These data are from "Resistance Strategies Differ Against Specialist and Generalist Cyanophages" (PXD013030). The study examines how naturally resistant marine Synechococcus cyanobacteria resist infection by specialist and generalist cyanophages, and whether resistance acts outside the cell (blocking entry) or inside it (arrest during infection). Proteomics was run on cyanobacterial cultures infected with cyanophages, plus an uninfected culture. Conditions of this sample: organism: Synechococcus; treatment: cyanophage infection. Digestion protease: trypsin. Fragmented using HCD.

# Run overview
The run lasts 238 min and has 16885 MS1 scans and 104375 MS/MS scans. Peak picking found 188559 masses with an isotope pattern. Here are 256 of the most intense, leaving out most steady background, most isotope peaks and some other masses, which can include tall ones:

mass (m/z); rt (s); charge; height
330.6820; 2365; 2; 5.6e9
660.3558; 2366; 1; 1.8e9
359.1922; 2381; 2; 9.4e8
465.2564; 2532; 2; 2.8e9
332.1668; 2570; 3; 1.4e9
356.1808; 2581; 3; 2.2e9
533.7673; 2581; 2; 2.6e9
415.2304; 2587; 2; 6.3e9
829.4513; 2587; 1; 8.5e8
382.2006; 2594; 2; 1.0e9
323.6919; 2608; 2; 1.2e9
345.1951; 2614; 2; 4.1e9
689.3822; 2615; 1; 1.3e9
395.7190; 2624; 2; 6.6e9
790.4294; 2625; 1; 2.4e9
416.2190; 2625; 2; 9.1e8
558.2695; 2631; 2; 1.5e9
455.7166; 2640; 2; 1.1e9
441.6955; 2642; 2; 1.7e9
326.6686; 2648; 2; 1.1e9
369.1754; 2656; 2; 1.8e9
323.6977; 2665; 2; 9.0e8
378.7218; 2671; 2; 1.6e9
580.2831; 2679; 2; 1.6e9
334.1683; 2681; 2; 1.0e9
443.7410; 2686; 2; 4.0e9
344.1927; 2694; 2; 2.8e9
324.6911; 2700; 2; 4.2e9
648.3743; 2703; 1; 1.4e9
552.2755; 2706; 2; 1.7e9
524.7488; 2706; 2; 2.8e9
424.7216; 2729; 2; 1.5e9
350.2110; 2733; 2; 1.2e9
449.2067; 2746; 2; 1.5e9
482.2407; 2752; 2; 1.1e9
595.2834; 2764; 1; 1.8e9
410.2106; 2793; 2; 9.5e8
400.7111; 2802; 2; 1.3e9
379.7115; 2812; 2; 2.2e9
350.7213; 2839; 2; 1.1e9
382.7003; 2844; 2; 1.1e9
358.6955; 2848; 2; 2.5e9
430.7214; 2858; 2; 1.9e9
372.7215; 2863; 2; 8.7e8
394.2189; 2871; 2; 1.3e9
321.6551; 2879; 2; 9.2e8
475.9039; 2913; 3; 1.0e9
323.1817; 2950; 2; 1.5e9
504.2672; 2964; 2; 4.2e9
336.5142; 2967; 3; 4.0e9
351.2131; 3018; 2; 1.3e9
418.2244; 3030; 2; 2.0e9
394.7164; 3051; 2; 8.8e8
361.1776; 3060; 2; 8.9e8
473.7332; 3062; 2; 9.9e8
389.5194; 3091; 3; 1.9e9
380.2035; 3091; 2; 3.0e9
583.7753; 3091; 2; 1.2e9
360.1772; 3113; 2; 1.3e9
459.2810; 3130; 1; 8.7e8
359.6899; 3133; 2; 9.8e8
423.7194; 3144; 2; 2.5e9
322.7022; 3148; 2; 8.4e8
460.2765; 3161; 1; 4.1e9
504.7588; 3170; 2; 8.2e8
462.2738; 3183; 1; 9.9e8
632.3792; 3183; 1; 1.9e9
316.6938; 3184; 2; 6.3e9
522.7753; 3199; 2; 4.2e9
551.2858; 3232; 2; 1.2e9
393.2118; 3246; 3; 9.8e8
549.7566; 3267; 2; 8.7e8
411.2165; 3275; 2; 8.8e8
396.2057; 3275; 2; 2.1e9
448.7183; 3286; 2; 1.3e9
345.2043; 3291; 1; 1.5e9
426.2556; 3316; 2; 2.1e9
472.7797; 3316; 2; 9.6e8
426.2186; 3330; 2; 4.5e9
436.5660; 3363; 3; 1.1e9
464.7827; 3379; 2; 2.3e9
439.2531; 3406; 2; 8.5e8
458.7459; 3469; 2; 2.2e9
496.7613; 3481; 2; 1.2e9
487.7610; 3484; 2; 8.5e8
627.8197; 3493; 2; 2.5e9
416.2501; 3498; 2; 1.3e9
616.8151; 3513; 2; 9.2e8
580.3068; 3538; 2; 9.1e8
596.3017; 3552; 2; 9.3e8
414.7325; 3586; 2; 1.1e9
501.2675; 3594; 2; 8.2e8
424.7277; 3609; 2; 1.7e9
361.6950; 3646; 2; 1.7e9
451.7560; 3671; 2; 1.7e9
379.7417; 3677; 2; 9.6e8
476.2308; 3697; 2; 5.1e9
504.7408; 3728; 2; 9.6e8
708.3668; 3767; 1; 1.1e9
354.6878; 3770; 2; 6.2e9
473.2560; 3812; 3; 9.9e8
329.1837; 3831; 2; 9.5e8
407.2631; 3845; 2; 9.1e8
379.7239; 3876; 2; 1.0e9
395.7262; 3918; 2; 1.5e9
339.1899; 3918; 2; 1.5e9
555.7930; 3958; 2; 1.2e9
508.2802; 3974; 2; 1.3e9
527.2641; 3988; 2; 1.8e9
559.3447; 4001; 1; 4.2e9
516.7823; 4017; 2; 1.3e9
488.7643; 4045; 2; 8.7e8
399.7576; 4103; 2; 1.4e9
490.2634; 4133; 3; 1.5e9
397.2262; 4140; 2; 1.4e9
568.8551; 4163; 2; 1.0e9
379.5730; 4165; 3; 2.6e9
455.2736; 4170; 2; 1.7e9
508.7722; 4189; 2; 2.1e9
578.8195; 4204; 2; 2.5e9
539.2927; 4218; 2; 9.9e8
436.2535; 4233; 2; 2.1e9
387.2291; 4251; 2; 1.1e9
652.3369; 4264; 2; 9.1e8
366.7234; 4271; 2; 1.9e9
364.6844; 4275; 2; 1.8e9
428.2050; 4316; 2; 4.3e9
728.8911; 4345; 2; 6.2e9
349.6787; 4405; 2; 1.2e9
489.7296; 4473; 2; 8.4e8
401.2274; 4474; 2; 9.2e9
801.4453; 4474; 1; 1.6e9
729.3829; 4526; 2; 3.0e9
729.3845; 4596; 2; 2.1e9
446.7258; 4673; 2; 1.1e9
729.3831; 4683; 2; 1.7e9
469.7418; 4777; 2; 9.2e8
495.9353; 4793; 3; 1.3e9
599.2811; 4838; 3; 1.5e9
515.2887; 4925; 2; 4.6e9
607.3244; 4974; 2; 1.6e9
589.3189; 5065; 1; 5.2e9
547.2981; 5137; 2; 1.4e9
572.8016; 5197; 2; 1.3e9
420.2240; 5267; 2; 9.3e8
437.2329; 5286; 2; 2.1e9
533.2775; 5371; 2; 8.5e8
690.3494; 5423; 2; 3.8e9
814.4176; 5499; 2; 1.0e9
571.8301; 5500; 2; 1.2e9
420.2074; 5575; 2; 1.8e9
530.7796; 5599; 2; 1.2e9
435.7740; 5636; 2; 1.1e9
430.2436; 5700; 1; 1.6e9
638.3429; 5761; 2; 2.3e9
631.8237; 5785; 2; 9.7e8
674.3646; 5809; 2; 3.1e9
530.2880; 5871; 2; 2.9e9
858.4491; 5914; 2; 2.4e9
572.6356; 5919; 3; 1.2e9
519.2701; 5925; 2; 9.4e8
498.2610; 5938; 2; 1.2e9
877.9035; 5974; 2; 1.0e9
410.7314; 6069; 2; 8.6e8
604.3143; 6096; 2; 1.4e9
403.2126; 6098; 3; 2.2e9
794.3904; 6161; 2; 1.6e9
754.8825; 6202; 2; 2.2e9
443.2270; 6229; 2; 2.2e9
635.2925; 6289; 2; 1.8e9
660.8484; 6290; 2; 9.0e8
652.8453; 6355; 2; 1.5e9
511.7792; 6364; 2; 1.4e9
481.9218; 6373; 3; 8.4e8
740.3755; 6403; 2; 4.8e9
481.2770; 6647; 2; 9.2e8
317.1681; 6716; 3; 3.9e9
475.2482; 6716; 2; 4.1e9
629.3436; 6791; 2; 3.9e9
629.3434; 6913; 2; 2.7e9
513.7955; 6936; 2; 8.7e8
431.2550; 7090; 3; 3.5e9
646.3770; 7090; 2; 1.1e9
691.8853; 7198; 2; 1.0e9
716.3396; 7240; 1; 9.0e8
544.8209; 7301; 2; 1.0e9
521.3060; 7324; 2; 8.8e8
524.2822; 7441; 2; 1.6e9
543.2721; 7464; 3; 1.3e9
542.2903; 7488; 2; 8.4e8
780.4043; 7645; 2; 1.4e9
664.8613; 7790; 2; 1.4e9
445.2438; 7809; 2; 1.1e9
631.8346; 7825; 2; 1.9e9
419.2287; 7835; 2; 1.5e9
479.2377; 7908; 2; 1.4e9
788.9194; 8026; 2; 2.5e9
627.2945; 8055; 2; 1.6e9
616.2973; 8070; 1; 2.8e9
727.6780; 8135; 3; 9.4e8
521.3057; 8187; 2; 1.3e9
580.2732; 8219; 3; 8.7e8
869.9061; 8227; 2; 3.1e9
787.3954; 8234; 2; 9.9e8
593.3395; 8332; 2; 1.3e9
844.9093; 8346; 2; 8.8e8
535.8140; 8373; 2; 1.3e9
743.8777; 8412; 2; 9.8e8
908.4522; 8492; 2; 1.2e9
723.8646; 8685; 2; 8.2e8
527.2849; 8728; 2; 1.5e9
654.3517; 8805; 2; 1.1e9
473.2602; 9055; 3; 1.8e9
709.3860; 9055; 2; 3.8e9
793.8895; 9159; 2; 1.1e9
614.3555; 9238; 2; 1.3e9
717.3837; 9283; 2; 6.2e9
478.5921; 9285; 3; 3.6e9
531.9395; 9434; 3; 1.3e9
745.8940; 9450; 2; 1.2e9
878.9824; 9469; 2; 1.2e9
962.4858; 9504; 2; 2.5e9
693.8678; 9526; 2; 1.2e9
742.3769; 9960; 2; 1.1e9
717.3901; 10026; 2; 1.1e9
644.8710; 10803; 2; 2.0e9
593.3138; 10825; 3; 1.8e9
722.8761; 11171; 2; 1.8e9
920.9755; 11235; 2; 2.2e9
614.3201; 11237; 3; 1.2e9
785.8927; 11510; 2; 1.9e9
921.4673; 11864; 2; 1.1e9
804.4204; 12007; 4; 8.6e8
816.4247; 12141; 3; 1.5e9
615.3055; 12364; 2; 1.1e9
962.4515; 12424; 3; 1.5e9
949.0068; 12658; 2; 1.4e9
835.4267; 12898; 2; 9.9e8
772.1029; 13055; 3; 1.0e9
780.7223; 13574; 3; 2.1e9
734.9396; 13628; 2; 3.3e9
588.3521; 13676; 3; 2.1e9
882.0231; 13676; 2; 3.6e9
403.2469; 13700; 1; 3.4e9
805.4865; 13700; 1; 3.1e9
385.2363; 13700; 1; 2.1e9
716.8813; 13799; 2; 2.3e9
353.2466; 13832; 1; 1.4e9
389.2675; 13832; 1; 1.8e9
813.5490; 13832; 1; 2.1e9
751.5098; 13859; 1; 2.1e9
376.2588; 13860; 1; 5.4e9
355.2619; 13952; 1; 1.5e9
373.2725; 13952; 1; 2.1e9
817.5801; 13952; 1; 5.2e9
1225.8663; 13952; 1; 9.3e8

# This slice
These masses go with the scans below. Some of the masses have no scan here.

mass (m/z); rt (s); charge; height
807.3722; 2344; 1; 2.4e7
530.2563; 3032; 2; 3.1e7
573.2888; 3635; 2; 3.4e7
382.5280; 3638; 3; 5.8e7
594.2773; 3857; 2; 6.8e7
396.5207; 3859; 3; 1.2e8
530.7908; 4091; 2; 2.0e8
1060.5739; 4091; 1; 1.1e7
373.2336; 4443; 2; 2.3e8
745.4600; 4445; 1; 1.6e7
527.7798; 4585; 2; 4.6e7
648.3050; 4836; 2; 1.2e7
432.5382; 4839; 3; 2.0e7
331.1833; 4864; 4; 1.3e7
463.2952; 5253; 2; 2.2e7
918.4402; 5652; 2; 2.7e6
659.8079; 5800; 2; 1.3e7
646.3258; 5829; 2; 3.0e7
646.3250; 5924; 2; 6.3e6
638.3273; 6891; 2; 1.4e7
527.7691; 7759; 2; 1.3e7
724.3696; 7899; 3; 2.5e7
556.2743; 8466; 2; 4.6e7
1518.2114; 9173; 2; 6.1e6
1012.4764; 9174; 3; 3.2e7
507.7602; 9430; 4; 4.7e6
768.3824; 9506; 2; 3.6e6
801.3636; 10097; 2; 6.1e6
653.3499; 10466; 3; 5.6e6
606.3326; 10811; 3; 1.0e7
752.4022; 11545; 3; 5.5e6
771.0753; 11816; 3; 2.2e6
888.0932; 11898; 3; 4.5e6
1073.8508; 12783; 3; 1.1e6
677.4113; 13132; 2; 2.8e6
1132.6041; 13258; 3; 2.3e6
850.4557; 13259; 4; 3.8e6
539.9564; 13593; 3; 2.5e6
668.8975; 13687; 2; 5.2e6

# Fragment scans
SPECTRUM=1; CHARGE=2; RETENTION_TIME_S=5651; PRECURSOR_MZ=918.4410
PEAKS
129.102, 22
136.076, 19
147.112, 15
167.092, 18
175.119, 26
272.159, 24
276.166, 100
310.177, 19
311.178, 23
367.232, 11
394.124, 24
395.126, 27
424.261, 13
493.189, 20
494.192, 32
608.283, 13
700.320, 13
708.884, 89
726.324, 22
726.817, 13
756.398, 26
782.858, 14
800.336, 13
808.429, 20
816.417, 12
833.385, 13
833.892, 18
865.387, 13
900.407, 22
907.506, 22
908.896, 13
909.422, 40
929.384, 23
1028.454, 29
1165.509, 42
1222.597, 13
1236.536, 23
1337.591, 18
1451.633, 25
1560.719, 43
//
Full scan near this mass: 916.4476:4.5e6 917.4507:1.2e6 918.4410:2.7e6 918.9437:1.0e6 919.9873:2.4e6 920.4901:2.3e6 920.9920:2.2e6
Peptide call: unassigned

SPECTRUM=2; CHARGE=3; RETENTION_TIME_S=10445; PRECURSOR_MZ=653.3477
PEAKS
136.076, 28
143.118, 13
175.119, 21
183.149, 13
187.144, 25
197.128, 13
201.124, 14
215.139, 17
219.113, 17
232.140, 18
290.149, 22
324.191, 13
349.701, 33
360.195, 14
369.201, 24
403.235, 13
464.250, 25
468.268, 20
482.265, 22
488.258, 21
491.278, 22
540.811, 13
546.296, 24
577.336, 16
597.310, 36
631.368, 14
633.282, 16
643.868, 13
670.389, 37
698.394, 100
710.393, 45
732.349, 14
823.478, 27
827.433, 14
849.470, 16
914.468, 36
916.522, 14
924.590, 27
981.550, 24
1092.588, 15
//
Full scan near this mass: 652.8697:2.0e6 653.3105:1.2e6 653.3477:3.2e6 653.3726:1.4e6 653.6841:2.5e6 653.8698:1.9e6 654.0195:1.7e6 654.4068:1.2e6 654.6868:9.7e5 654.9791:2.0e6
Peptide call: FAALLGVDSGLSEPIQGQR [99%]
Ion assignments: 175.12 -> y1+, 219.11 -> b2+, 290.15 -> b3+, 349.70 -> y6++, 360.20 -> y3+, 403.24 -> b4+, 488.26 -> y4+, 698.39 -> y6+, 827.43 -> y7+, 914.47 -> y8+

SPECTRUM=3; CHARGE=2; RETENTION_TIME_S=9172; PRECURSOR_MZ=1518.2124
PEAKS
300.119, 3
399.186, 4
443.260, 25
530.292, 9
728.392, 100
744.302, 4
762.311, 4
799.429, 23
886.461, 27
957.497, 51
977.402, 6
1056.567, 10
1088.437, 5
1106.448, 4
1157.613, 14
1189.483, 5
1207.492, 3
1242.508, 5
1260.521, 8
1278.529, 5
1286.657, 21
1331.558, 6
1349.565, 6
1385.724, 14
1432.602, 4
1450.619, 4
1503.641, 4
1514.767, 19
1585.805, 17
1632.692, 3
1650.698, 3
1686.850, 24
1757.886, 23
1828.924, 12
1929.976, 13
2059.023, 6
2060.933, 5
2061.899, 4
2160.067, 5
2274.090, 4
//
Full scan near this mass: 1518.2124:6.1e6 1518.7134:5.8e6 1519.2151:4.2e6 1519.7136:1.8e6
Peptide call: DTTVTDENTETAATAEVETVASAPTSPAQK [99%]
Ion assignments: 300.12 -> b3-H2O+, 399.19 -> b4-H2O+, 443.26 -> y4+, 530.29 -> y5+, 728.39 -> y7+, 744.30 -> b7-H2O+, 762.31 -> b7+, 799.43 -> y8+, 886.46 -> y9+, 957.50 -> y10+, 977.40 -> b9+, 1056.57 -> y11+, 1088.44 -> b10-H2O+, 1106.45 -> b10+, 1157.61 -> y12+, 1189.48 -> b11-H2O+, 1207.49 -> b11+, 1260.52 -> b12-H2O+, 1278.53 -> b12+, 1286.66 -> y13+, 1331.56 -> b13-H2O+, 1349.57 -> b13+, 1385.72 -> y14+, 1432.60 -> b14-H2O+, 1450.62 -> b14+, 1503.64 -> b15-H2O+, 1514.77 -> y15+, 1585.81 -> y16+, 1632.69 -> b16-H2O+, 1650.70 -> b16+, 1686.85 -> y17+, 1757.89 -> y18+, 1828.92 -> y19+, 1929.98 -> y20+, 2059.02 -> y21+, 2061.90 -> b20-NH3+, 2160.07 -> y22+, 2274.09 -> y23+

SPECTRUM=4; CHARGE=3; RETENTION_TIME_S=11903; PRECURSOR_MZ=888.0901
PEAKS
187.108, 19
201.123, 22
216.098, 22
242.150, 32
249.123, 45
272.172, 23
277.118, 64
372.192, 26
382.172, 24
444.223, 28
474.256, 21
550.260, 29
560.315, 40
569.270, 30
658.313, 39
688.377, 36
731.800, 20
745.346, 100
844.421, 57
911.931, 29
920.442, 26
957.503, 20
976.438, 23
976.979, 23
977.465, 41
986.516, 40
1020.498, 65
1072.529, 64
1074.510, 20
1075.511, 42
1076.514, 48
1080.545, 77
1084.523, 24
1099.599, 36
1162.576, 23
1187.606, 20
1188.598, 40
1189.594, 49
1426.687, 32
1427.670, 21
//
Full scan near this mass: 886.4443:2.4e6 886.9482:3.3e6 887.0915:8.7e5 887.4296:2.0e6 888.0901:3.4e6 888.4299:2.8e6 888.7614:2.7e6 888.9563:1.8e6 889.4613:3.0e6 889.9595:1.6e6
Peptide call: EFLQSIQD(cam)GLGMDVDLVSGPEEAR [25%]; EFLQSIQDGLGMD(cam)VDLVSGPEEAR [5%]; EFLQSIQDGLGM(cam)DVDLVSGPEEAR [5%]
The doubt is over which residue is modified.
Ion assignments (first sequence): 249.12 -> a2+, 277.12 -> b2+, 372.19 -> b3-H2O+, 658.31 -> y6+, 745.35 -> y7+, 844.42 -> y8+, 957.50 -> y9+, 1020.50 -> y19-H2O++, 1072.53 -> y10+, 1075.51 -> b9+, 1076.51 -> b9+ M+1, 1188.60 -> b10+, 1189.59 -> b10+ M+1

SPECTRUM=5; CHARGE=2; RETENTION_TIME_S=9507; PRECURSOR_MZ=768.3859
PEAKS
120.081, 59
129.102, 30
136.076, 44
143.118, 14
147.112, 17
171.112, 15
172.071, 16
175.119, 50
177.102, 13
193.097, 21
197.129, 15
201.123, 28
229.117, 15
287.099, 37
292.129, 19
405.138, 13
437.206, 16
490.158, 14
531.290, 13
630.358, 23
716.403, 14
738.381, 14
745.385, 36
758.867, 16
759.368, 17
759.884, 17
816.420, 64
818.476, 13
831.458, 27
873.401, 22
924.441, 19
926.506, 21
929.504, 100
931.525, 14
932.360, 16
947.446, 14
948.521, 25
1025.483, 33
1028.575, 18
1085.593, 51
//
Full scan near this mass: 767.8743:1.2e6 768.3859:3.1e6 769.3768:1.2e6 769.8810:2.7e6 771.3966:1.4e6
Peptide call: GNDYGVLADVELNR via the M+1 peak [90%]
Ion assignments: 136.08 -> imm. Y, 172.07 -> b2+, 175.12 -> y1+, 201.12 -> int. VE-CO, 229.12 -> int. VE, 287.10 -> b3+, 490.16 -> b5-NH3+, 531.29 -> y4+, 630.36 -> y5+, 745.39 -> y6+, 758.87 -> prec-H2O++, 759.37 -> prec-NH3++, 816.42 -> y7+, 929.50 -> y8+, 1028.58 -> y9+, 1085.59 -> y10+

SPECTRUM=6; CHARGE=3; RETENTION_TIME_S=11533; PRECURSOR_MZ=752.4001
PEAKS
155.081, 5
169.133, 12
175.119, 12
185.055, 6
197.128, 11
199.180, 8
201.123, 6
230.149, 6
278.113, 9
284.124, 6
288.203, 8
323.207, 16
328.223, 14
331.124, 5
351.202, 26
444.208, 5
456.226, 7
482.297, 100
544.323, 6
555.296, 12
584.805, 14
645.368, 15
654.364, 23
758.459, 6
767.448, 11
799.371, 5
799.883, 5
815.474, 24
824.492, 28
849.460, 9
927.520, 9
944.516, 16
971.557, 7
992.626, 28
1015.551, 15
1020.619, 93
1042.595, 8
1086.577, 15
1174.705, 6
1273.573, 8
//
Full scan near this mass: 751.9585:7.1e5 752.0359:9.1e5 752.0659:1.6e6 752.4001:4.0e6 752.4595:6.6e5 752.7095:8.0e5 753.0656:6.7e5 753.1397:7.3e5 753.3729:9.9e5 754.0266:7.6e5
Peptide call: PVC(cam)VVVLSDQAAAEGLTQQLR via the M+1 peak [99%]
Ion assignments: 169.13 -> a2+, 175.12 -> y1+, 197.13 -> b2+, 288.20 -> y2+, 331.12 -> int. SDQ, 444.21 -> int. LSDQ, 456.23 -> b4+, 544.32 -> y4+, 555.30 -> b5+, 645.37 -> y5+, 654.36 -> b6+, 758.46 -> y6+, 767.45 -> b7+, 815.47 -> y7+, 944.52 -> y8+, 1015.55 -> y9+

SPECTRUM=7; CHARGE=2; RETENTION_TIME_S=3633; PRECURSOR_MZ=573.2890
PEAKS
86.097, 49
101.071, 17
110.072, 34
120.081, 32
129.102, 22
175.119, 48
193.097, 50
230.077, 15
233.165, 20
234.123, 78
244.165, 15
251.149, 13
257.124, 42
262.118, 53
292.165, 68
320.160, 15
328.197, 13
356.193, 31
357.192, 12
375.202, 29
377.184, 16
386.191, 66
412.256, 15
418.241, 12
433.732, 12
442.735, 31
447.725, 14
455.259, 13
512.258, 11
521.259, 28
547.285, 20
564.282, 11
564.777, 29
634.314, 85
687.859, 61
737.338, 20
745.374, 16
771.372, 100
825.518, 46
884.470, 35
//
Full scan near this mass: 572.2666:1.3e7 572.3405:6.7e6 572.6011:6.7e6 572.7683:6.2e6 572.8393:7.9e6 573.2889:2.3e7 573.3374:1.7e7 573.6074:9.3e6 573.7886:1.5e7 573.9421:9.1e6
Peptide call: NFLHSEATAR [99%]
Ion assignments: 86.10 -> imm. L/I, 110.07 -> imm. H, 120.08 -> imm. F, 175.12 -> y1+, 234.12 -> a2+, 251.15 -> int. LH, 262.12 -> b2+, 357.19 -> b3-H2O+, 375.20 -> b3+, 377.18 -> y7-H2O++, 386.19 -> y7++, 418.24 -> y4+, 433.73 -> y8-H2O++, 442.74 -> y8++, 512.26 -> b4+, 547.29 -> y5+, 564.28 -> prec-H2O++, 564.78 -> prec-NH3++, 634.31 -> y6+, 771.37 -> y7+

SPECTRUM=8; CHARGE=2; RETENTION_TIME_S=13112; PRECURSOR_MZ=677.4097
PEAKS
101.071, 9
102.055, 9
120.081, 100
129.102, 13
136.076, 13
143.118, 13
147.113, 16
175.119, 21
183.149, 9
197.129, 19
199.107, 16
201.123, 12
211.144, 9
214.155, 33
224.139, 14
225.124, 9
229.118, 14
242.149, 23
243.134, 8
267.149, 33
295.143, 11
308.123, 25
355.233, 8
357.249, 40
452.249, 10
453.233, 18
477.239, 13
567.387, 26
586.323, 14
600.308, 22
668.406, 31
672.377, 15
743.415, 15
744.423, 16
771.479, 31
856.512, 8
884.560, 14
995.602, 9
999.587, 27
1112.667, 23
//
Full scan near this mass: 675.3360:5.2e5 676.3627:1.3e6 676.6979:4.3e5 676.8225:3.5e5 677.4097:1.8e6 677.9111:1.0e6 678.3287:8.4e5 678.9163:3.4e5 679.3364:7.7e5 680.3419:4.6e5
Peptide call: QLIDIGFPLPLK [99%]
Ion assignments: 101.07 -> a1+, 120.08 -> imm. F, 129.10 -> y1-H2O+, 147.11 -> y1+, 183.15 -> int. PL-CO, 201.12 -> int. ID-CO, 211.14 -> int. PL, 214.16 -> a2+, 224.14 -> b2-H2O+, 225.12 -> b2-NH3+, 229.12 -> int. ID, 242.15 -> b2+, 355.23 -> b3+, 357.25 -> y3+, 452.25 -> b4-H2O+, 453.23 -> b4-NH3+, 567.39 -> y5+, 668.41 -> prec-H2O++, 771.48 -> y7+, 884.56 -> y8+, 999.59 -> y9+, 1112.67 -> y10+

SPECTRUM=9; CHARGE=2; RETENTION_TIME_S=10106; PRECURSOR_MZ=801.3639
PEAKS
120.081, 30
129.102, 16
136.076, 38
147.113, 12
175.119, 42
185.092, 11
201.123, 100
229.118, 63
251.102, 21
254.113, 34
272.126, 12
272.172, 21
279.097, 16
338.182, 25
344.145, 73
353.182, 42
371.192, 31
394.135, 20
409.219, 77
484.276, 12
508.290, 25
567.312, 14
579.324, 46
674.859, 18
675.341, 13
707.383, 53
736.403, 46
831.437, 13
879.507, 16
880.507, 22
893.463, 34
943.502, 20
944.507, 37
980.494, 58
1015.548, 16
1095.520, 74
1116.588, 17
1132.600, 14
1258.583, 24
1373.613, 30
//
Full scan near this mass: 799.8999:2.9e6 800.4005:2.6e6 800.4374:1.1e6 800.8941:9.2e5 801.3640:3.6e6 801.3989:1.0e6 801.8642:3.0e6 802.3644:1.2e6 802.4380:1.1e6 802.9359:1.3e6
Peptide call: DLDYDSWQAVAYR [99%]
Ion assignments: 136.08 -> imm. Y, 175.12 -> y1+, 201.12 -> a2+, 229.12 -> b2+, 251.10 -> int. DY-CO, 279.10 -> int. DY, 338.18 -> y2+, 344.15 -> b3+, 409.22 -> y3+, 508.29 -> y4+, 579.32 -> y5+, 707.38 -> y6+, 893.46 -> y7+, 980.49 -> y8+, 1095.52 -> y9+, 1258.58 -> y10+, 1373.61 -> y11+

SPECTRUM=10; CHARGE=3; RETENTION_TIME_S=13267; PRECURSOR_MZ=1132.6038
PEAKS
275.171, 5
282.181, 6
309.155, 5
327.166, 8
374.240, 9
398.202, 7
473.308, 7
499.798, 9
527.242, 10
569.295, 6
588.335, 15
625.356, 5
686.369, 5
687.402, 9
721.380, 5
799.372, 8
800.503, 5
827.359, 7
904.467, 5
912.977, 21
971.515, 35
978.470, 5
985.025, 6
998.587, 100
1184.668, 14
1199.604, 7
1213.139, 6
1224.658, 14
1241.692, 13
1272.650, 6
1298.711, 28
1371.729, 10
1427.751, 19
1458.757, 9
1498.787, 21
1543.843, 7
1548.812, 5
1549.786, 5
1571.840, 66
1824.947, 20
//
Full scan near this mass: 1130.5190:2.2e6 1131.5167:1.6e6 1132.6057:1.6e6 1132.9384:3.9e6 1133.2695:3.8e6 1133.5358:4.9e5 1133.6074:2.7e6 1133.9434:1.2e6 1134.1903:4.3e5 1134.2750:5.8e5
Peptide call: VTVTGEVERPGVFSLPTQAEGGWPTLVDVVQK [99%]
Ion assignments: 275.17 -> y2+, 282.18 -> b3-H2O+, 309.16 -> int. PTQ-H2O, 327.17 -> int. PTQ, 374.24 -> y3+, 398.20 -> int. PTQA, 473.31 -> y4+, 499.80 -> y9++, 527.24 -> int. PTQAE, 569.30 -> b6-H2O+, 588.34 -> y5+, 625.36 -> int. PTLVDV, 686.37 -> b7+, 687.40 -> y6+, 904.47 -> y17-NH3++, 912.98 -> y17++, 971.52 -> b9+, 985.03 -> b19++, 998.59 -> y9+, 1184.67 -> y10+, 1199.60 -> b23++, 1213.14 -> y23++, 1224.66 -> b12+, 1241.69 -> y11+, 1298.71 -> y12+, 1371.73 -> b13+, 1427.75 -> y13+, 1458.76 -> b14+, 1498.79 -> y14+, 1543.84 -> a15+, 1548.81 -> y29++, 1571.84 -> b15+, 1824.95 -> y17+

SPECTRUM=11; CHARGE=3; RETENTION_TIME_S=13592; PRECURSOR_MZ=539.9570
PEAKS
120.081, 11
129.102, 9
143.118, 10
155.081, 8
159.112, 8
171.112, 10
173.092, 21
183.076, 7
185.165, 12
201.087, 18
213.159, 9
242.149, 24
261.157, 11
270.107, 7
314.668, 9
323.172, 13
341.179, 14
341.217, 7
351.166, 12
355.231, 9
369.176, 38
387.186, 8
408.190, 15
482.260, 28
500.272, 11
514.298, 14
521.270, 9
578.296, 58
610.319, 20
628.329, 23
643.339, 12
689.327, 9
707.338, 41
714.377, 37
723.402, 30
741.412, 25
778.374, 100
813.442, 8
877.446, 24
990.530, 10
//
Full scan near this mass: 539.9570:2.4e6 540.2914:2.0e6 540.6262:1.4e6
Peptide call: EASVLQLVAEGLM(ox)NK [99%]
Ion assignments: 129.10 -> y1-H2O+, 143.12 -> int. VA-CO, 171.11 -> int. VA, 173.09 -> a2+, 183.08 -> b2-H2O+, 185.17 -> int. VL-CO, 201.09 -> b2+, 213.16 -> int. VL, 242.15 -> int. LQ, 261.16 -> y2+, 270.11 -> b3-H2O+, 341.22 -> int. VLQ, 355.23 -> int. LQL, 369.18 -> b4-H2O+, 387.19 -> b4+, 408.19 -> y3+, 482.26 -> b5-H2O+, 500.27 -> b5+, 514.30 -> y5-CH4SO+, 521.27 -> y4+, 578.30 -> y5+, 610.32 -> b6-H2O+, 628.33 -> b6+, 643.34 -> y6-CH4SO+, 689.33 -> y6-H2O+, 707.34 -> y6+, 714.38 -> y7-CH4SO+, 723.40 -> b7-H2O+, 741.41 -> b7+, 778.37 -> y7+, 813.44 -> y8-CH4SO+, 877.45 -> y8+, 990.53 -> y9+

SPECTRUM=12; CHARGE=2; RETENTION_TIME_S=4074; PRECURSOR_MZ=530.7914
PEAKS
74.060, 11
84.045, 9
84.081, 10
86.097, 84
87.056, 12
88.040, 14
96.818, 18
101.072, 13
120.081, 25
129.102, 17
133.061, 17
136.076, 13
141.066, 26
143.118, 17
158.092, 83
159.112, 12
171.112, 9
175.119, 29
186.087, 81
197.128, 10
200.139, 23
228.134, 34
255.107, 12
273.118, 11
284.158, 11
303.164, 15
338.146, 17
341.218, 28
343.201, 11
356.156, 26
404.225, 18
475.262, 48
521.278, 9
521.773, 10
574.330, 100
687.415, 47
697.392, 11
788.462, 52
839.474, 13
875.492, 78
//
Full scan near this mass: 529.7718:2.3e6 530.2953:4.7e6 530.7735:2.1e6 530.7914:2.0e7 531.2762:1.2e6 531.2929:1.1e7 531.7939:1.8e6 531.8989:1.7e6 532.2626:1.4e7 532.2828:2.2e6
Peptide call: NASTIVASAAR [99%]
Ion assignments: 74.06 -> imm. T, 86.10 -> imm. L/I, 87.06 -> a1+, 143.12 -> int. VA-CO, 158.09 -> a2+, 171.11 -> int. VA, 175.12 -> y1+, 186.09 -> b2+, 255.11 -> b3-H2O+, 273.12 -> b3+, 356.16 -> b4-H2O+, 404.23 -> y4+, 475.26 -> y5+, 574.33 -> y6+, 687.42 -> y7+, 788.46 -> y8+, 875.49 -> y9+

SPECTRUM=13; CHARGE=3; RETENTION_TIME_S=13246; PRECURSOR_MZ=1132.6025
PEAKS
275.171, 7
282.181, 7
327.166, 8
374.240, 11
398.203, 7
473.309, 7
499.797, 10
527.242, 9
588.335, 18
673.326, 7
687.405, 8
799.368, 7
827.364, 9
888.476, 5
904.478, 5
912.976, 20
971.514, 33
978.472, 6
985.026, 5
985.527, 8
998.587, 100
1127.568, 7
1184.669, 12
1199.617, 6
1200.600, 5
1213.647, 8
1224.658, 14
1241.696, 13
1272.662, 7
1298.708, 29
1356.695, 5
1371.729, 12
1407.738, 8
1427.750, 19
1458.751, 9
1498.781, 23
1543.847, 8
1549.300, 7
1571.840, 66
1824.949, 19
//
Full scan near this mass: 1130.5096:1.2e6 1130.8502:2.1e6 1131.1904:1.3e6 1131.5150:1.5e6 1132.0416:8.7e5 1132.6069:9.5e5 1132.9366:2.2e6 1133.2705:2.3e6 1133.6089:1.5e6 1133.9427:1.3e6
The same precursor as scan 10 and at about the same time. The peaks in common include that scan's y9++, y10+, y11+, y12+, y13+, y14+, y17+ and y17++.
Peptide call: VTVTGEVERPGVFSLPTQAEGGWPTLVDVVQK [99%]
Ion assignments: 275.17 -> y2+, 282.18 -> b3-H2O+, 327.17 -> int. PTQ, 374.24 -> y3+, 398.20 -> int. PTQA, 473.31 -> y4+, 499.80 -> y9++, 527.24 -> int. PTQAE, 588.34 -> y5+, 687.41 -> y6+, 912.98 -> y17++, 971.51 -> b9+, 985.03 -> b19++, 985.53 -> b19++ M+1, 998.59 -> y9+, 1184.67 -> y10+, 1199.62 -> b23++, 1224.66 -> b12+, 1241.70 -> y11+, 1298.71 -> y12+, 1371.73 -> b13+, 1427.75 -> y13+, 1458.75 -> b14+, 1498.78 -> y14+, 1543.85 -> a15+, 1571.84 -> b15+, 1824.95 -> y17+

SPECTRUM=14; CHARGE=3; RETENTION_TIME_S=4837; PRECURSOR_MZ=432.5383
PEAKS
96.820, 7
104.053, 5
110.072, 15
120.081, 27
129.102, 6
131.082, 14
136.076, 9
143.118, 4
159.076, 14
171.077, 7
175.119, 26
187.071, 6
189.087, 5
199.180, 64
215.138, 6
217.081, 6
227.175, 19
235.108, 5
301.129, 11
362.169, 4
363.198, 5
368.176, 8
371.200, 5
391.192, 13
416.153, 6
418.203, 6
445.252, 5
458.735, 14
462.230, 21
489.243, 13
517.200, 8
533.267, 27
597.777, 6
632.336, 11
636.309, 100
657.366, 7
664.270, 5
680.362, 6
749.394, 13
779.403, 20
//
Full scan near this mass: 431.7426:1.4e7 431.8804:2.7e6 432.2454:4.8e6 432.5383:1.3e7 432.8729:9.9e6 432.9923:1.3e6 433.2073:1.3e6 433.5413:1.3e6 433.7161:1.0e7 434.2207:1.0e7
Peptide call: TDYHFVAASER [99%]
Ion assignments: 110.07 -> imm. H, 120.08 -> imm. F, 136.08 -> imm. Y, 175.12 -> y1+, 189.09 -> a2+, 217.08 -> b2+, 391.19 -> y3+, 416.15 -> int. DYH, 458.74 -> y8++, 462.23 -> y4+, 517.20 -> b4+, 533.27 -> y5+, 597.78 -> y10++, 632.34 -> y6+, 664.27 -> b5+, 779.40 -> y7+

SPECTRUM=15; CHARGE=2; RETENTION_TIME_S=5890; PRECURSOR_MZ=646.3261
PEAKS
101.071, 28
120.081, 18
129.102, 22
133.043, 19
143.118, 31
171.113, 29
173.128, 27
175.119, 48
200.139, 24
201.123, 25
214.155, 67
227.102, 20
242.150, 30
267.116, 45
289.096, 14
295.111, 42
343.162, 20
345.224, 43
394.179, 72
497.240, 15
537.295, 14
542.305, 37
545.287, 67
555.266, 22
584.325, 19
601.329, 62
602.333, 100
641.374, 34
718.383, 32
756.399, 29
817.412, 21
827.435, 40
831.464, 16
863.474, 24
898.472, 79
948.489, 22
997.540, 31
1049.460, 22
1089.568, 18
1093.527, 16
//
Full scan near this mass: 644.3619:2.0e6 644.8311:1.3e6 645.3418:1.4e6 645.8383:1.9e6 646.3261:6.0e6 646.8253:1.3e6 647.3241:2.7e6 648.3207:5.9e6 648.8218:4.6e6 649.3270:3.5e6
Peptide call: M(ox)FVAADVPAQAR [99%]
Ion assignments: 101.07 -> imm. Q, 120.08 -> imm. F, 175.12 -> y1+, 242.15 -> int. VAA, 267.12 -> a2+, 295.11 -> b2+, 394.18 -> b3+, 542.31 -> y5+, 641.37 -> y6+, 756.40 -> y7+, 827.44 -> y8+, 898.47 -> y9+, 997.54 -> y10+

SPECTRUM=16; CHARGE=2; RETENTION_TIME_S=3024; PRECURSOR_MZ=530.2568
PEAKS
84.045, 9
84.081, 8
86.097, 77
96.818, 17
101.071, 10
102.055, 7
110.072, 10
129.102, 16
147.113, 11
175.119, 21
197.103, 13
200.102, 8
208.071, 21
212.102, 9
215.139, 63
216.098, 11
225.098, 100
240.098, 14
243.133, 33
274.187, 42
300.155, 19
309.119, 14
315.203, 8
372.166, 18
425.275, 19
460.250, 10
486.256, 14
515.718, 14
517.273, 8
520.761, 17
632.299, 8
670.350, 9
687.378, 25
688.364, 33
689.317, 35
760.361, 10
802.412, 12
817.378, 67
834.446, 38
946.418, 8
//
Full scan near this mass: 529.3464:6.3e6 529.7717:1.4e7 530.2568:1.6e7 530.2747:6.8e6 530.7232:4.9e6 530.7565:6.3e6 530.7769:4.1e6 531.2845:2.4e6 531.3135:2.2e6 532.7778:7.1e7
Peptide call: LEGAGGDADVR [99%]
Ion assignments: 84.05 -> imm. E-H2O, 86.10 -> imm. L/I, 102.06 -> imm. E, 175.12 -> y1+, 215.14 -> a2+, 243.13 -> b2+, 274.19 -> y2+, 300.16 -> b3+, 372.17 -> y8-NH3++, 460.25 -> y4+, 632.30 -> y6+, 689.32 -> y7+, 760.36 -> y8+, 817.38 -> y9+, 946.42 -> y10+

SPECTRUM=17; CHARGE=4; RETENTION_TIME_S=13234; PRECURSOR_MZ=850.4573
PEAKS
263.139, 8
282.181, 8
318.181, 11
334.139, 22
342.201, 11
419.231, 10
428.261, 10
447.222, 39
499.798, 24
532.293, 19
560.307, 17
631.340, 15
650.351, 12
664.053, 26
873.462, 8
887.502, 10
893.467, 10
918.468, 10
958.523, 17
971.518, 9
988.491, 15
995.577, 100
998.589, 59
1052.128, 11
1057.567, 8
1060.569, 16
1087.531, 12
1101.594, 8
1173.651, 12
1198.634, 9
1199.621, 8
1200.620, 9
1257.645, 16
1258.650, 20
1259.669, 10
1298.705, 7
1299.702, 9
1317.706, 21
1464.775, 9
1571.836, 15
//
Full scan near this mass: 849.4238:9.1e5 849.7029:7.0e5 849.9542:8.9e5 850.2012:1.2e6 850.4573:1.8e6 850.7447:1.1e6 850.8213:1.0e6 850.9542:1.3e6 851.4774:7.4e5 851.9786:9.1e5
Peptide call: VTVTGEVERPGVFSLPTQAEGGWPTLVDVVQK via the M+3 peak [60%]
Ion assignments: 282.18 -> b3-H2O+, 499.80 -> y9++, 971.52 -> b9+, 998.59 -> y9+, 1199.62 -> b23++, 1298.71 -> y12+, 1299.70 -> y12+ M+1, 1571.84 -> b15+

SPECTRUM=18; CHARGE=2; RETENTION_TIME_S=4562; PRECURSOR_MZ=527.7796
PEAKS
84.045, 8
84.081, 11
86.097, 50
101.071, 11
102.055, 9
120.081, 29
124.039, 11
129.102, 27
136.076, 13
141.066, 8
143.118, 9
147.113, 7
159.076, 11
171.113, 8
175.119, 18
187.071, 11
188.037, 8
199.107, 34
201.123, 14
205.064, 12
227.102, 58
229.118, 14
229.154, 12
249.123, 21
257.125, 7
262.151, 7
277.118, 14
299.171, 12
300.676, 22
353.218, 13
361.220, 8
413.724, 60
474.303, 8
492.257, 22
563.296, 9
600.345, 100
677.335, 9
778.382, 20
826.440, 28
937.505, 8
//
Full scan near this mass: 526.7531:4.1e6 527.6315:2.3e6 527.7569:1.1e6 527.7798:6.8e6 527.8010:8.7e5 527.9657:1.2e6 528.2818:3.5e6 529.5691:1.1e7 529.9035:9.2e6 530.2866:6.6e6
Peptide call: IDPEPSLQR [90%]
Ion assignments: 84.05 -> imm. E-H2O, 86.10 -> imm. L/I, 101.07 -> imm. Q, 102.06 -> imm. E, 175.12 -> y1+, 199.11 -> int. PE-CO, 201.12 -> a2+, 227.10 -> int. PE, 229.12 -> b2+, 300.68 -> y5++, 413.72 -> y7++, 600.35 -> y5+, 826.44 -> y7+

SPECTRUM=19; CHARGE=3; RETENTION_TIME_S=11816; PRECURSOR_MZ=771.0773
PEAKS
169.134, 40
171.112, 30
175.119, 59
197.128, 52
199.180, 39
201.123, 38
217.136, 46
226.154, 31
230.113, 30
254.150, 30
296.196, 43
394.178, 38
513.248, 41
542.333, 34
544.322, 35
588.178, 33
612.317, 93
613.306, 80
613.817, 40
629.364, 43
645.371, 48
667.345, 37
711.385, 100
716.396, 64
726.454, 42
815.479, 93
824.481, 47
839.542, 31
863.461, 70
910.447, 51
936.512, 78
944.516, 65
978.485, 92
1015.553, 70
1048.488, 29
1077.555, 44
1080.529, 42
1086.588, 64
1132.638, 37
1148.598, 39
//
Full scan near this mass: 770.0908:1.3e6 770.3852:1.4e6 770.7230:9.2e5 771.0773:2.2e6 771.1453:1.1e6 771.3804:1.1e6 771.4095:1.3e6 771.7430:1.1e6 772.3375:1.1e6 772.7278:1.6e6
Peptide call: (cam)-PVC(cam)VVVLSDQAAAEGLTQQLR [65%]
Ion assignments: 175.12 -> y1+, 226.15 -> a2+, 254.15 -> b2+, 513.25 -> b4+, 544.32 -> y4+, 612.32 -> b5+, 645.37 -> y5+, 711.39 -> b6+, 815.48 -> y7+, 944.52 -> y8+, 1015.55 -> y9+, 1086.59 -> y10+

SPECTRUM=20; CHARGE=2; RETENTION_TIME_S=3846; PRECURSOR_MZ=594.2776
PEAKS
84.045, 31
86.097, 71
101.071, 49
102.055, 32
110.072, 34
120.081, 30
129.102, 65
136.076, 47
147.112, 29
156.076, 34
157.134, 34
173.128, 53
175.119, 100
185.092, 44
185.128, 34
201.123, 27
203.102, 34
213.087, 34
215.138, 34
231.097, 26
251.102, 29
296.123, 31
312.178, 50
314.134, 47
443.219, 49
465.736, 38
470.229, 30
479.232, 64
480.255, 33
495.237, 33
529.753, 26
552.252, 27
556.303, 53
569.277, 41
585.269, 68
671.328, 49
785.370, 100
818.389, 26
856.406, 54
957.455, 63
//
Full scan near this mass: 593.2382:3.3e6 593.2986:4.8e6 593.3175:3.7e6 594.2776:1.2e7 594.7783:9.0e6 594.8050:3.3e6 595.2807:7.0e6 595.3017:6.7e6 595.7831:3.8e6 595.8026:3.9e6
Peptide call: ETTANDLMHR [99%]
Ion assignments: 84.05 -> imm. E-H2O, 86.10 -> imm. L/I, 102.06 -> a1+, 110.07 -> imm. H, 175.12 -> y1+, 203.10 -> a2+, 213.09 -> b2-H2O+, 231.10 -> b2+, 312.18 -> y2+, 314.13 -> b3-H2O+, 443.22 -> y3+, 470.23 -> y8-H2O++, 479.23 -> y8++, 529.75 -> y9++, 556.30 -> y4+, 585.27 -> prec-H2O++, 671.33 -> y5+, 785.37 -> y6+, 856.41 -> y7+, 957.46 -> y8+

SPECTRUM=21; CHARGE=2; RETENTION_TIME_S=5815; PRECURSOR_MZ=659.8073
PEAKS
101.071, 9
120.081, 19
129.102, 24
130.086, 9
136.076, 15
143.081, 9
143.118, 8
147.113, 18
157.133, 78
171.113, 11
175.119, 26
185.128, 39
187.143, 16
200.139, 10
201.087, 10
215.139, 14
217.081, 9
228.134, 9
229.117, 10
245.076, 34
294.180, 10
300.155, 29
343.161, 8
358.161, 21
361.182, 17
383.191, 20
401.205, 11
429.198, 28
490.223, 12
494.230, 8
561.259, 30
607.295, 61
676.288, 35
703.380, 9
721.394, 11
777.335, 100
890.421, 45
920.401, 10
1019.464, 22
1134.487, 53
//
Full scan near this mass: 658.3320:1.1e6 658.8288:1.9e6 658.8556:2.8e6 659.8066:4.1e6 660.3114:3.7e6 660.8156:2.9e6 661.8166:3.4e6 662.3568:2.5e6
Peptide call: ALDELTDAEGER [99%]
Ion assignments: 157.13 -> a2+, 175.12 -> y1+, 185.13 -> b2+, 187.14 -> int. LT-CO, 201.09 -> int. AE, 215.14 -> int. LT, 217.08 -> int. TD, 229.12 -> int. LD, 245.08 -> int. DE, 300.16 -> b3+, 358.16 -> int. LDE, 361.18 -> y3+, 401.21 -> a4+, 429.20 -> b4+, 490.22 -> y4+, 561.26 -> y5+, 676.29 -> y6+, 777.34 -> y7+, 890.42 -> y8+, 1019.46 -> y9+, 1134.49 -> y10+

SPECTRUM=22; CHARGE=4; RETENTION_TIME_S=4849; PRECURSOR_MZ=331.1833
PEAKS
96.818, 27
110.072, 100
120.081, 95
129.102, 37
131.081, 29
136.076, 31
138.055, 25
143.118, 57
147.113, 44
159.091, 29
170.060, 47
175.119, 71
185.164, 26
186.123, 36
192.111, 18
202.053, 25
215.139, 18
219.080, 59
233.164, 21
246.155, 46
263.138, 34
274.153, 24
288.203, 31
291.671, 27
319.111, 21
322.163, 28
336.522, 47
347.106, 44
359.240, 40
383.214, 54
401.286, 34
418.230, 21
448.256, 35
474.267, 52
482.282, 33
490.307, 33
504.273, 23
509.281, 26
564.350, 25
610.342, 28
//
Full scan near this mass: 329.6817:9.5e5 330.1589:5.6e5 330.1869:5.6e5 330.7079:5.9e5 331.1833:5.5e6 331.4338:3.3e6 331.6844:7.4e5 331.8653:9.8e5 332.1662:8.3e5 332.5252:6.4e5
Peptide call: TNVHFLQVHAR [99%]
Ion assignments: 110.07 -> imm. H, 120.08 -> imm. F, 175.12 -> y1+, 192.11 -> y3++, 246.16 -> y2+, 336.52 -> y8+++, 383.21 -> y3+, 482.28 -> y4+, 610.34 -> y5+

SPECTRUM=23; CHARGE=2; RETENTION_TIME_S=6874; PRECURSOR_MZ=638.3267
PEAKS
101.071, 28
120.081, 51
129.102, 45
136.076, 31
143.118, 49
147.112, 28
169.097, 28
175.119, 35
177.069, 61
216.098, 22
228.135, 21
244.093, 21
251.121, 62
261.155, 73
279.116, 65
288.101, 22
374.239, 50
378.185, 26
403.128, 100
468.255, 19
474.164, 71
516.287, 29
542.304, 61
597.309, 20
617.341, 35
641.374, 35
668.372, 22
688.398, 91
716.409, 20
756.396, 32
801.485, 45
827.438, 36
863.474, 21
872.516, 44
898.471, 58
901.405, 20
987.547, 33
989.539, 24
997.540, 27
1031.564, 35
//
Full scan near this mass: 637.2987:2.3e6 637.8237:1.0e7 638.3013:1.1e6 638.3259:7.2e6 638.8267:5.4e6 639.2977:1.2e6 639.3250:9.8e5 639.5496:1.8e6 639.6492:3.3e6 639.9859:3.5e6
Compared with scan 15, the neutral mass is about 16.00 Da lighter. Recurring here: scan 15's y1+, y5+, y6+, y7+, y8+, y9+ and y10+. Shifted by that mass: scan 15's b2+ to 279.12, b3+ to 378.19.
Peptide call: MFVAADVPAQAR [99%]
Ion assignments: 101.07 -> imm. Q, 120.08 -> imm. F, 175.12 -> y1+, 251.12 -> a2+, 279.12 -> b2+, 378.19 -> b3+, 542.30 -> y5+, 641.37 -> y6+, 756.40 -> y7+, 827.44 -> y8+, 898.47 -> y9+, 997.54 -> y10+

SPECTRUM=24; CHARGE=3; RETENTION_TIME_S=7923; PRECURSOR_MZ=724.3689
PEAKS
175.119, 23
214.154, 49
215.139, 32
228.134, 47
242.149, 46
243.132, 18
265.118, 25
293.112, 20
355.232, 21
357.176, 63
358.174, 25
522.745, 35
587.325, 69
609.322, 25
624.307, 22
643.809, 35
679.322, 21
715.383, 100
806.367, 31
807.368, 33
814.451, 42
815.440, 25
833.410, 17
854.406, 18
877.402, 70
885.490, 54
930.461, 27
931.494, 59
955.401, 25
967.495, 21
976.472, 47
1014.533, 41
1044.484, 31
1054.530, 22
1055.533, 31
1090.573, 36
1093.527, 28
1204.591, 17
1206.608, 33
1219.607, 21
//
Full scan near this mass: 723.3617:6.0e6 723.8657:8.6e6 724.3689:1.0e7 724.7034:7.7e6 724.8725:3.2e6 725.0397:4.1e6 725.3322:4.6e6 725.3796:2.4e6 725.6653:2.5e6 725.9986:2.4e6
Peptide call: AAGRFPSQNDLEAVQGNIQR [90%]
Ion assignments: 175.12 -> y1+, 243.13 -> b5-H2O++, 522.75 -> b10++, 587.33 -> y5+, 643.81 -> b12++, 679.32 -> b13++, 715.38 -> y6+, 814.45 -> y7+, 885.49 -> y8+, 1014.53 -> y9+, 1044.48 -> b10+

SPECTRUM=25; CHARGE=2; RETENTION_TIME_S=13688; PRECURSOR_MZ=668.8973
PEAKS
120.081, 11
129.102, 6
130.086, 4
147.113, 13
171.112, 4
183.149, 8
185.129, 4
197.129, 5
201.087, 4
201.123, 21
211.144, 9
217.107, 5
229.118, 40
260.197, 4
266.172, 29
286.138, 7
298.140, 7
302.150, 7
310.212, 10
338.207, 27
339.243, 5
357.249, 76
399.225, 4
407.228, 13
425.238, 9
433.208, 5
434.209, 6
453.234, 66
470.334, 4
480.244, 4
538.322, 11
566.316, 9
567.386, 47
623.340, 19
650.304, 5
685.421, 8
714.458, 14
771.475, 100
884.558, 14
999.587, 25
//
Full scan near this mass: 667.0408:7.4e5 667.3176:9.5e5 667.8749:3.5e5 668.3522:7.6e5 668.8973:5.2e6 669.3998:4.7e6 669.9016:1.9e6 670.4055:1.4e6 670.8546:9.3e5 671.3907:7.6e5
Relative to scan 8, the neutral mass is about 17.02 Da lighter. The peaks in common include scan 8's y1+, y3+, y5+, y7+, y8+ and y9+. Shifted by that mass: that scan's b3+ to 338.21.
Peptide call: (pyro)-QLIDIGFPLPLK [99%]
Ion assignments: 120.08 -> imm. F, 129.10 -> y1-H2O+, 130.09 -> y1-NH3+, 147.11 -> y1+, 171.11 -> int. IG, 183.15 -> int. PL-CO, 197.13 -> a2+, 201.12 -> int. ID-CO, 211.14 -> int. PL, 229.12 -> int. ID, 260.20 -> y2+, 286.14 -> int. DIG, 302.15 -> int. GFP, 310.21 -> a3+, 338.21 -> b3+, 357.25 -> y3+, 399.23 -> int. IDIG, 425.24 -> a4+, 433.21 -> int. DIGF, 453.23 -> b4+, 470.33 -> y4+, 538.32 -> a5+, 566.32 -> b5+, 567.39 -> y5+, 623.34 -> b6+, 714.46 -> y6+, 771.48 -> y7+, 884.56 -> y8+, 999.59 -> y9+

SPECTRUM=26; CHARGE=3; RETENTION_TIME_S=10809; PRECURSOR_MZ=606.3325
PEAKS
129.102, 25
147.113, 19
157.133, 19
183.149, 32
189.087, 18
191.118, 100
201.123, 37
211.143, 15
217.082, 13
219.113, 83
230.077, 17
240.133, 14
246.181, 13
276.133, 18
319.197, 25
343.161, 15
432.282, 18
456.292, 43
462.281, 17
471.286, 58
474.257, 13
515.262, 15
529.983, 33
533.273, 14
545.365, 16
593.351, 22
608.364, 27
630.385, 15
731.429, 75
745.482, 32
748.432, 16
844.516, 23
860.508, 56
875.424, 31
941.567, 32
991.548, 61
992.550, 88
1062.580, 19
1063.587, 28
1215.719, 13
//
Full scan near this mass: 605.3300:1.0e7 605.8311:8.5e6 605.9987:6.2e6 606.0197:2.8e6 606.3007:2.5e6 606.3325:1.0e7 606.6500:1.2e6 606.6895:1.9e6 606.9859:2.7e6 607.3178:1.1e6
Peptide call: FQGTVLGGDPLTDVAVVK via the M+1 peak [90%]
Ion assignments: 129.10 -> y1-H2O+, 147.11 -> y1+, 230.08 -> int. GGD, 246.18 -> y2+, 276.13 -> b2+, 343.16 -> int. LGGD, 462.28 -> y9-H2O++, 471.29 -> y9++, 515.26 -> b5-H2O+, 533.27 -> b5+, 630.39 -> y6+, 731.43 -> y7+, 844.52 -> y8+, 875.42 -> b9+, 941.57 -> y9+

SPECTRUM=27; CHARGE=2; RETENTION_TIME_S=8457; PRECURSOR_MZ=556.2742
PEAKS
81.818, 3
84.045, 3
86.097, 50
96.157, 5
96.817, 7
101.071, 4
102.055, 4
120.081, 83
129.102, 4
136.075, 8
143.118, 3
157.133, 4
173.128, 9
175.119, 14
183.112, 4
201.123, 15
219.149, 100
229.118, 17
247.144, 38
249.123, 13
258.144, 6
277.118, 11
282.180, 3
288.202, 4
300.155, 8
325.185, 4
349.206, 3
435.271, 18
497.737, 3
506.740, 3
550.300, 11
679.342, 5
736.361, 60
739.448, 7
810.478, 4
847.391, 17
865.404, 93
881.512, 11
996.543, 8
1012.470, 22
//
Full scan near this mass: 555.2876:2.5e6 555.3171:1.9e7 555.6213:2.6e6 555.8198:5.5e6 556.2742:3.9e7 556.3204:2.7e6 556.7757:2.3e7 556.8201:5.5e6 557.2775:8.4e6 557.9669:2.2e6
Peptide call: VFEGEDFLR [99%]
Ion assignments: 84.05 -> imm. E-H2O, 86.10 -> imm. L/I, 102.06 -> imm. E, 120.08 -> imm. F, 175.12 -> y1+, 219.15 -> a2+, 247.14 -> b2+, 249.12 -> int. FE-CO, 277.12 -> int. FE, 288.20 -> y2+, 435.27 -> y3+, 497.74 -> y8-H2O++, 506.74 -> y8++, 550.30 -> y4+, 679.34 -> y5+, 736.36 -> y6+, 847.39 -> y7-H2O+, 865.40 -> y7+, 1012.47 -> y8+

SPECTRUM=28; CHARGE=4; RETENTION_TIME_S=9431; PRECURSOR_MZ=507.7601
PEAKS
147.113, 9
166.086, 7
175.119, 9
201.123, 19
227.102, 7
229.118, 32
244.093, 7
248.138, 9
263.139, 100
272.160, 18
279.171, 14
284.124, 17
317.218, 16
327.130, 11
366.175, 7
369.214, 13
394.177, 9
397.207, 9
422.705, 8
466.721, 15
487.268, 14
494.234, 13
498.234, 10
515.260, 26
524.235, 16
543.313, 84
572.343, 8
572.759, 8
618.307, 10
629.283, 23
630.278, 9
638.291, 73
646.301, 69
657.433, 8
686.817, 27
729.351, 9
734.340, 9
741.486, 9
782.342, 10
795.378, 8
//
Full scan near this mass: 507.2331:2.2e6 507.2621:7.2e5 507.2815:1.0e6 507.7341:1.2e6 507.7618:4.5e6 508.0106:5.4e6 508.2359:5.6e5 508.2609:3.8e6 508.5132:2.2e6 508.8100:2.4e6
Peptide call: LDHGAPGFHLDDPLPEGLK [99%]
Ion assignments: 147.11 -> y1+, 201.12 -> a2+, 227.10 -> int. PE, 229.12 -> b2+, 272.16 -> y5++, 284.12 -> int. PEG, 317.22 -> y3+, 366.18 -> b3+, 397.21 -> int. LPEG, 466.72 -> b9++, 494.23 -> b5+, 543.31 -> y5+, 629.28 -> b12-H2O++, 638.29 -> b12++, 686.82 -> b13++, 795.38 -> b8+

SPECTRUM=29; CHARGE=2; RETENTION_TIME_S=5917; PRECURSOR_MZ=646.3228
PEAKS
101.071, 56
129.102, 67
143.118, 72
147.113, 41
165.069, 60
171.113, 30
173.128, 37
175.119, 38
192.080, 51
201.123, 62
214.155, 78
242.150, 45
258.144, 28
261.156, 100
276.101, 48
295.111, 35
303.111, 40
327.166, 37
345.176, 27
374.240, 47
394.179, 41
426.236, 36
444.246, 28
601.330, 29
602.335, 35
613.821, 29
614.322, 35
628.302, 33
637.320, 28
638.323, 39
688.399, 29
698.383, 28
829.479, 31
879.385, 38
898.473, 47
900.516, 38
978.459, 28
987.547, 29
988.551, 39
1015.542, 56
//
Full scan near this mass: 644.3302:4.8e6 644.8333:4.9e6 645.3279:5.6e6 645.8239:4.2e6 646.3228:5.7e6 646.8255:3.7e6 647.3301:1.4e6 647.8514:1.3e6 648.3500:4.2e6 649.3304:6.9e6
The same precursor as scan 15 and at about the same time. Shared peaks include that scan's b2+, b3+, y1+ and y9+.
Peptide call: M(ox)FVAADVPAQAR [90%]
Ion assignments: 101.07 -> imm. Q, 175.12 -> y1+, 295.11 -> b2+, 394.18 -> b3+, 637.32 -> prec-H2O++, 898.47 -> y9+

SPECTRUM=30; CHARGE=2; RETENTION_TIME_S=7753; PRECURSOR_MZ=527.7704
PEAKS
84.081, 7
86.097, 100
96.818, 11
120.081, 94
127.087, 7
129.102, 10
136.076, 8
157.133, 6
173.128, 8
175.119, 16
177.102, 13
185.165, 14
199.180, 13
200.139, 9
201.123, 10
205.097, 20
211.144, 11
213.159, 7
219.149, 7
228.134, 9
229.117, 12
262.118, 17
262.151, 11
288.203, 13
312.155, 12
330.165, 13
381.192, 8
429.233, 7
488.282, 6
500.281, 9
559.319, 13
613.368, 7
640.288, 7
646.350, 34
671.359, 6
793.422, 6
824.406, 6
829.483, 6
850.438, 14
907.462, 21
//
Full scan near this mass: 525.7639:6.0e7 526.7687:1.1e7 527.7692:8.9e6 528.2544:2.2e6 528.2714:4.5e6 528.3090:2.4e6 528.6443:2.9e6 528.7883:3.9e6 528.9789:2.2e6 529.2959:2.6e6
Peptide call: FGGFSAEALR [99%]
Ion assignments: 86.10 -> imm. L/I, 120.08 -> imm. F, 175.12 -> y1+, 177.10 -> a2+, 205.10 -> b2+, 262.12 -> b3+, 288.20 -> y2+, 488.28 -> y4+, 559.32 -> y5+, 646.35 -> y6+, 793.42 -> y7+, 850.44 -> y8+, 907.46 -> y9+

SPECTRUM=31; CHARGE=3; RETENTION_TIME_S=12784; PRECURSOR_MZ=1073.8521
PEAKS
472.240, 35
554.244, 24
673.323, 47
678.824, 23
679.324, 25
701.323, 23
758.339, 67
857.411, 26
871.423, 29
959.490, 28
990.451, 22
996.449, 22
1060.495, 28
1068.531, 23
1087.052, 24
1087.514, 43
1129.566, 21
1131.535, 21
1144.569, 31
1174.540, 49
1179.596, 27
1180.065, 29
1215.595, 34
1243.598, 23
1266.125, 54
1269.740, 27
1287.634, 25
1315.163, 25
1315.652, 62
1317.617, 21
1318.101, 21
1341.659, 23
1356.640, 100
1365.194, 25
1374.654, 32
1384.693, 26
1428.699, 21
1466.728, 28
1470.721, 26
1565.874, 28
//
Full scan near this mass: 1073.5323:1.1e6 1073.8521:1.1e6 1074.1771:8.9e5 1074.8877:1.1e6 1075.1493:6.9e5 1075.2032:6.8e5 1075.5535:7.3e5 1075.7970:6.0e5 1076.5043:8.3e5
Peptide call: DTALAIVNDKAGISAGDC(cam)ASLSSEIGTYFDR via the M+2 peak [85%]
Ion assignments: 472.24 -> b5+, 678.82 -> y12-H2O++, 679.32 -> y12-NH3++, 701.32 -> y5+, 758.34 -> y6+, 871.42 -> y7+, 1087.51 -> y9+, 1174.54 -> y10+, 1287.63 -> y11+, 1356.64 -> y12-H2O+, 1374.65 -> y12+

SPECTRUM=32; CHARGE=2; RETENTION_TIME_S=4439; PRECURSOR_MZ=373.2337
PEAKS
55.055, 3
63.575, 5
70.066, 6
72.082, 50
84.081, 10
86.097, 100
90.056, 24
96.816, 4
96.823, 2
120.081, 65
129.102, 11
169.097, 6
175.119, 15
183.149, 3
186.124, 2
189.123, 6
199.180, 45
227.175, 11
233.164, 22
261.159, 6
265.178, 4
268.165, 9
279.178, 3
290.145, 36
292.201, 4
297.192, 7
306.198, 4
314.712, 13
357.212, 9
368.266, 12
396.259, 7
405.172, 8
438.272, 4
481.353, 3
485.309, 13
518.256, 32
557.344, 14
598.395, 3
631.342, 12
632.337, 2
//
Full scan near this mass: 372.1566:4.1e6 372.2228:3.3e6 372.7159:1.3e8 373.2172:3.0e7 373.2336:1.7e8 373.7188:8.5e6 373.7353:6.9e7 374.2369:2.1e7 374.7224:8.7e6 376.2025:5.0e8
Peptide call: FLKPAVA [95%]
Ion assignments: 70.07 -> imm. P, 72.08 -> imm. V, 84.08 -> imm. K-NH3, 86.10 -> imm. L/I, 90.06 -> y1+, 120.08 -> imm. F, 169.10 -> int. PA, 189.12 -> y2+, 233.16 -> a2+, 261.16 -> b2+, 268.17 -> int. PAV, 279.18 -> b5++, 297.19 -> int. KPA, 357.21 -> y4+, 396.26 -> int. KPAV, 485.31 -> y5+, 557.34 -> b5+, 598.40 -> y6+

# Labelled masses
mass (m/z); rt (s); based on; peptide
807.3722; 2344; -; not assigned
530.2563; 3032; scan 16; LEGAGGDADVR
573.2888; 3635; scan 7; NFLHSEATAR
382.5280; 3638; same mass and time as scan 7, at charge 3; NFLHSEATAR
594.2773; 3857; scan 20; ETTANDLMHR
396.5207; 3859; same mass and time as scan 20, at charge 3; ETTANDLMHR
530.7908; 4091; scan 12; NASTIVASAAR
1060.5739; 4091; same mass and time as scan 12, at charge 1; NASTIVASAAR
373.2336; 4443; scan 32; FLKPAVA
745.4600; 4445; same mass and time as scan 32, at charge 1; FLKPAVA
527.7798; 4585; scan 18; IDPEPSLQR
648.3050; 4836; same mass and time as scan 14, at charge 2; TDYHFVAASER
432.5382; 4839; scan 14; TDYHFVAASER
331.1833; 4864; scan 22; TNVHFLQVHAR
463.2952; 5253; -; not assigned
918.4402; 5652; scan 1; not assigned
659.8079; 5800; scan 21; ALDELTDAEGER
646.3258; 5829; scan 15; M(ox)FVAADVPAQAR
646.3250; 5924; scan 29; M(ox)FVAADVPAQAR
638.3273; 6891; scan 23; MFVAADVPAQAR
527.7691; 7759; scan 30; FGGFSAEALR
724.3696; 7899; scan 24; AAGRFPSQNDLEAVQGNIQR
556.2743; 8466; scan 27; VFEGEDFLR
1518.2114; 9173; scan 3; DTTVTDENTETAATAEVETVASAPTSPAQK
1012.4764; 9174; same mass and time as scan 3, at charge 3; DTTVTDENTETAATAEVETVASAPTSPAQK
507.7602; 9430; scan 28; LDHGAPGFHLDDPLPEGLK
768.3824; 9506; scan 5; GNDYGVLADVELNR via the M+1 peak
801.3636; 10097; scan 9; DLDYDSWQAVAYR
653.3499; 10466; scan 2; FAALLGVDSGLSEPIQGQR
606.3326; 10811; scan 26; FQGTVLGGDPLTDVAVVK via the M+1 peak
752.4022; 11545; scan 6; PVC(cam)VVVLSDQAAAEGLTQQLR via the M+1 peak
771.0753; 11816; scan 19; (cam)-PVC(cam)VVVLSDQAAAEGLTQQLR (uncertain)
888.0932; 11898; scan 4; EFLQSIQD(cam)GLGMDVDLVSGPEEAR (only a guess)
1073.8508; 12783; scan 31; DTALAIVNDKAGISAGDC(cam)ASLSSEIGTYFDR via the M+2 peak
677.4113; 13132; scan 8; QLIDIGFPLPLK
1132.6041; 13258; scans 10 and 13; VTVTGEVERPGVFSLPTQAEGGWPTLVDVVQK
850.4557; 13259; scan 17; VTVTGEVERPGVFSLPTQAEGGWPTLVDVVQK via the M+3 peak (uncertain)
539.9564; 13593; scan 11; EASVLQLVAEGLM(ox)NK
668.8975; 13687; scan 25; (pyro)-QLIDIGFPLPLK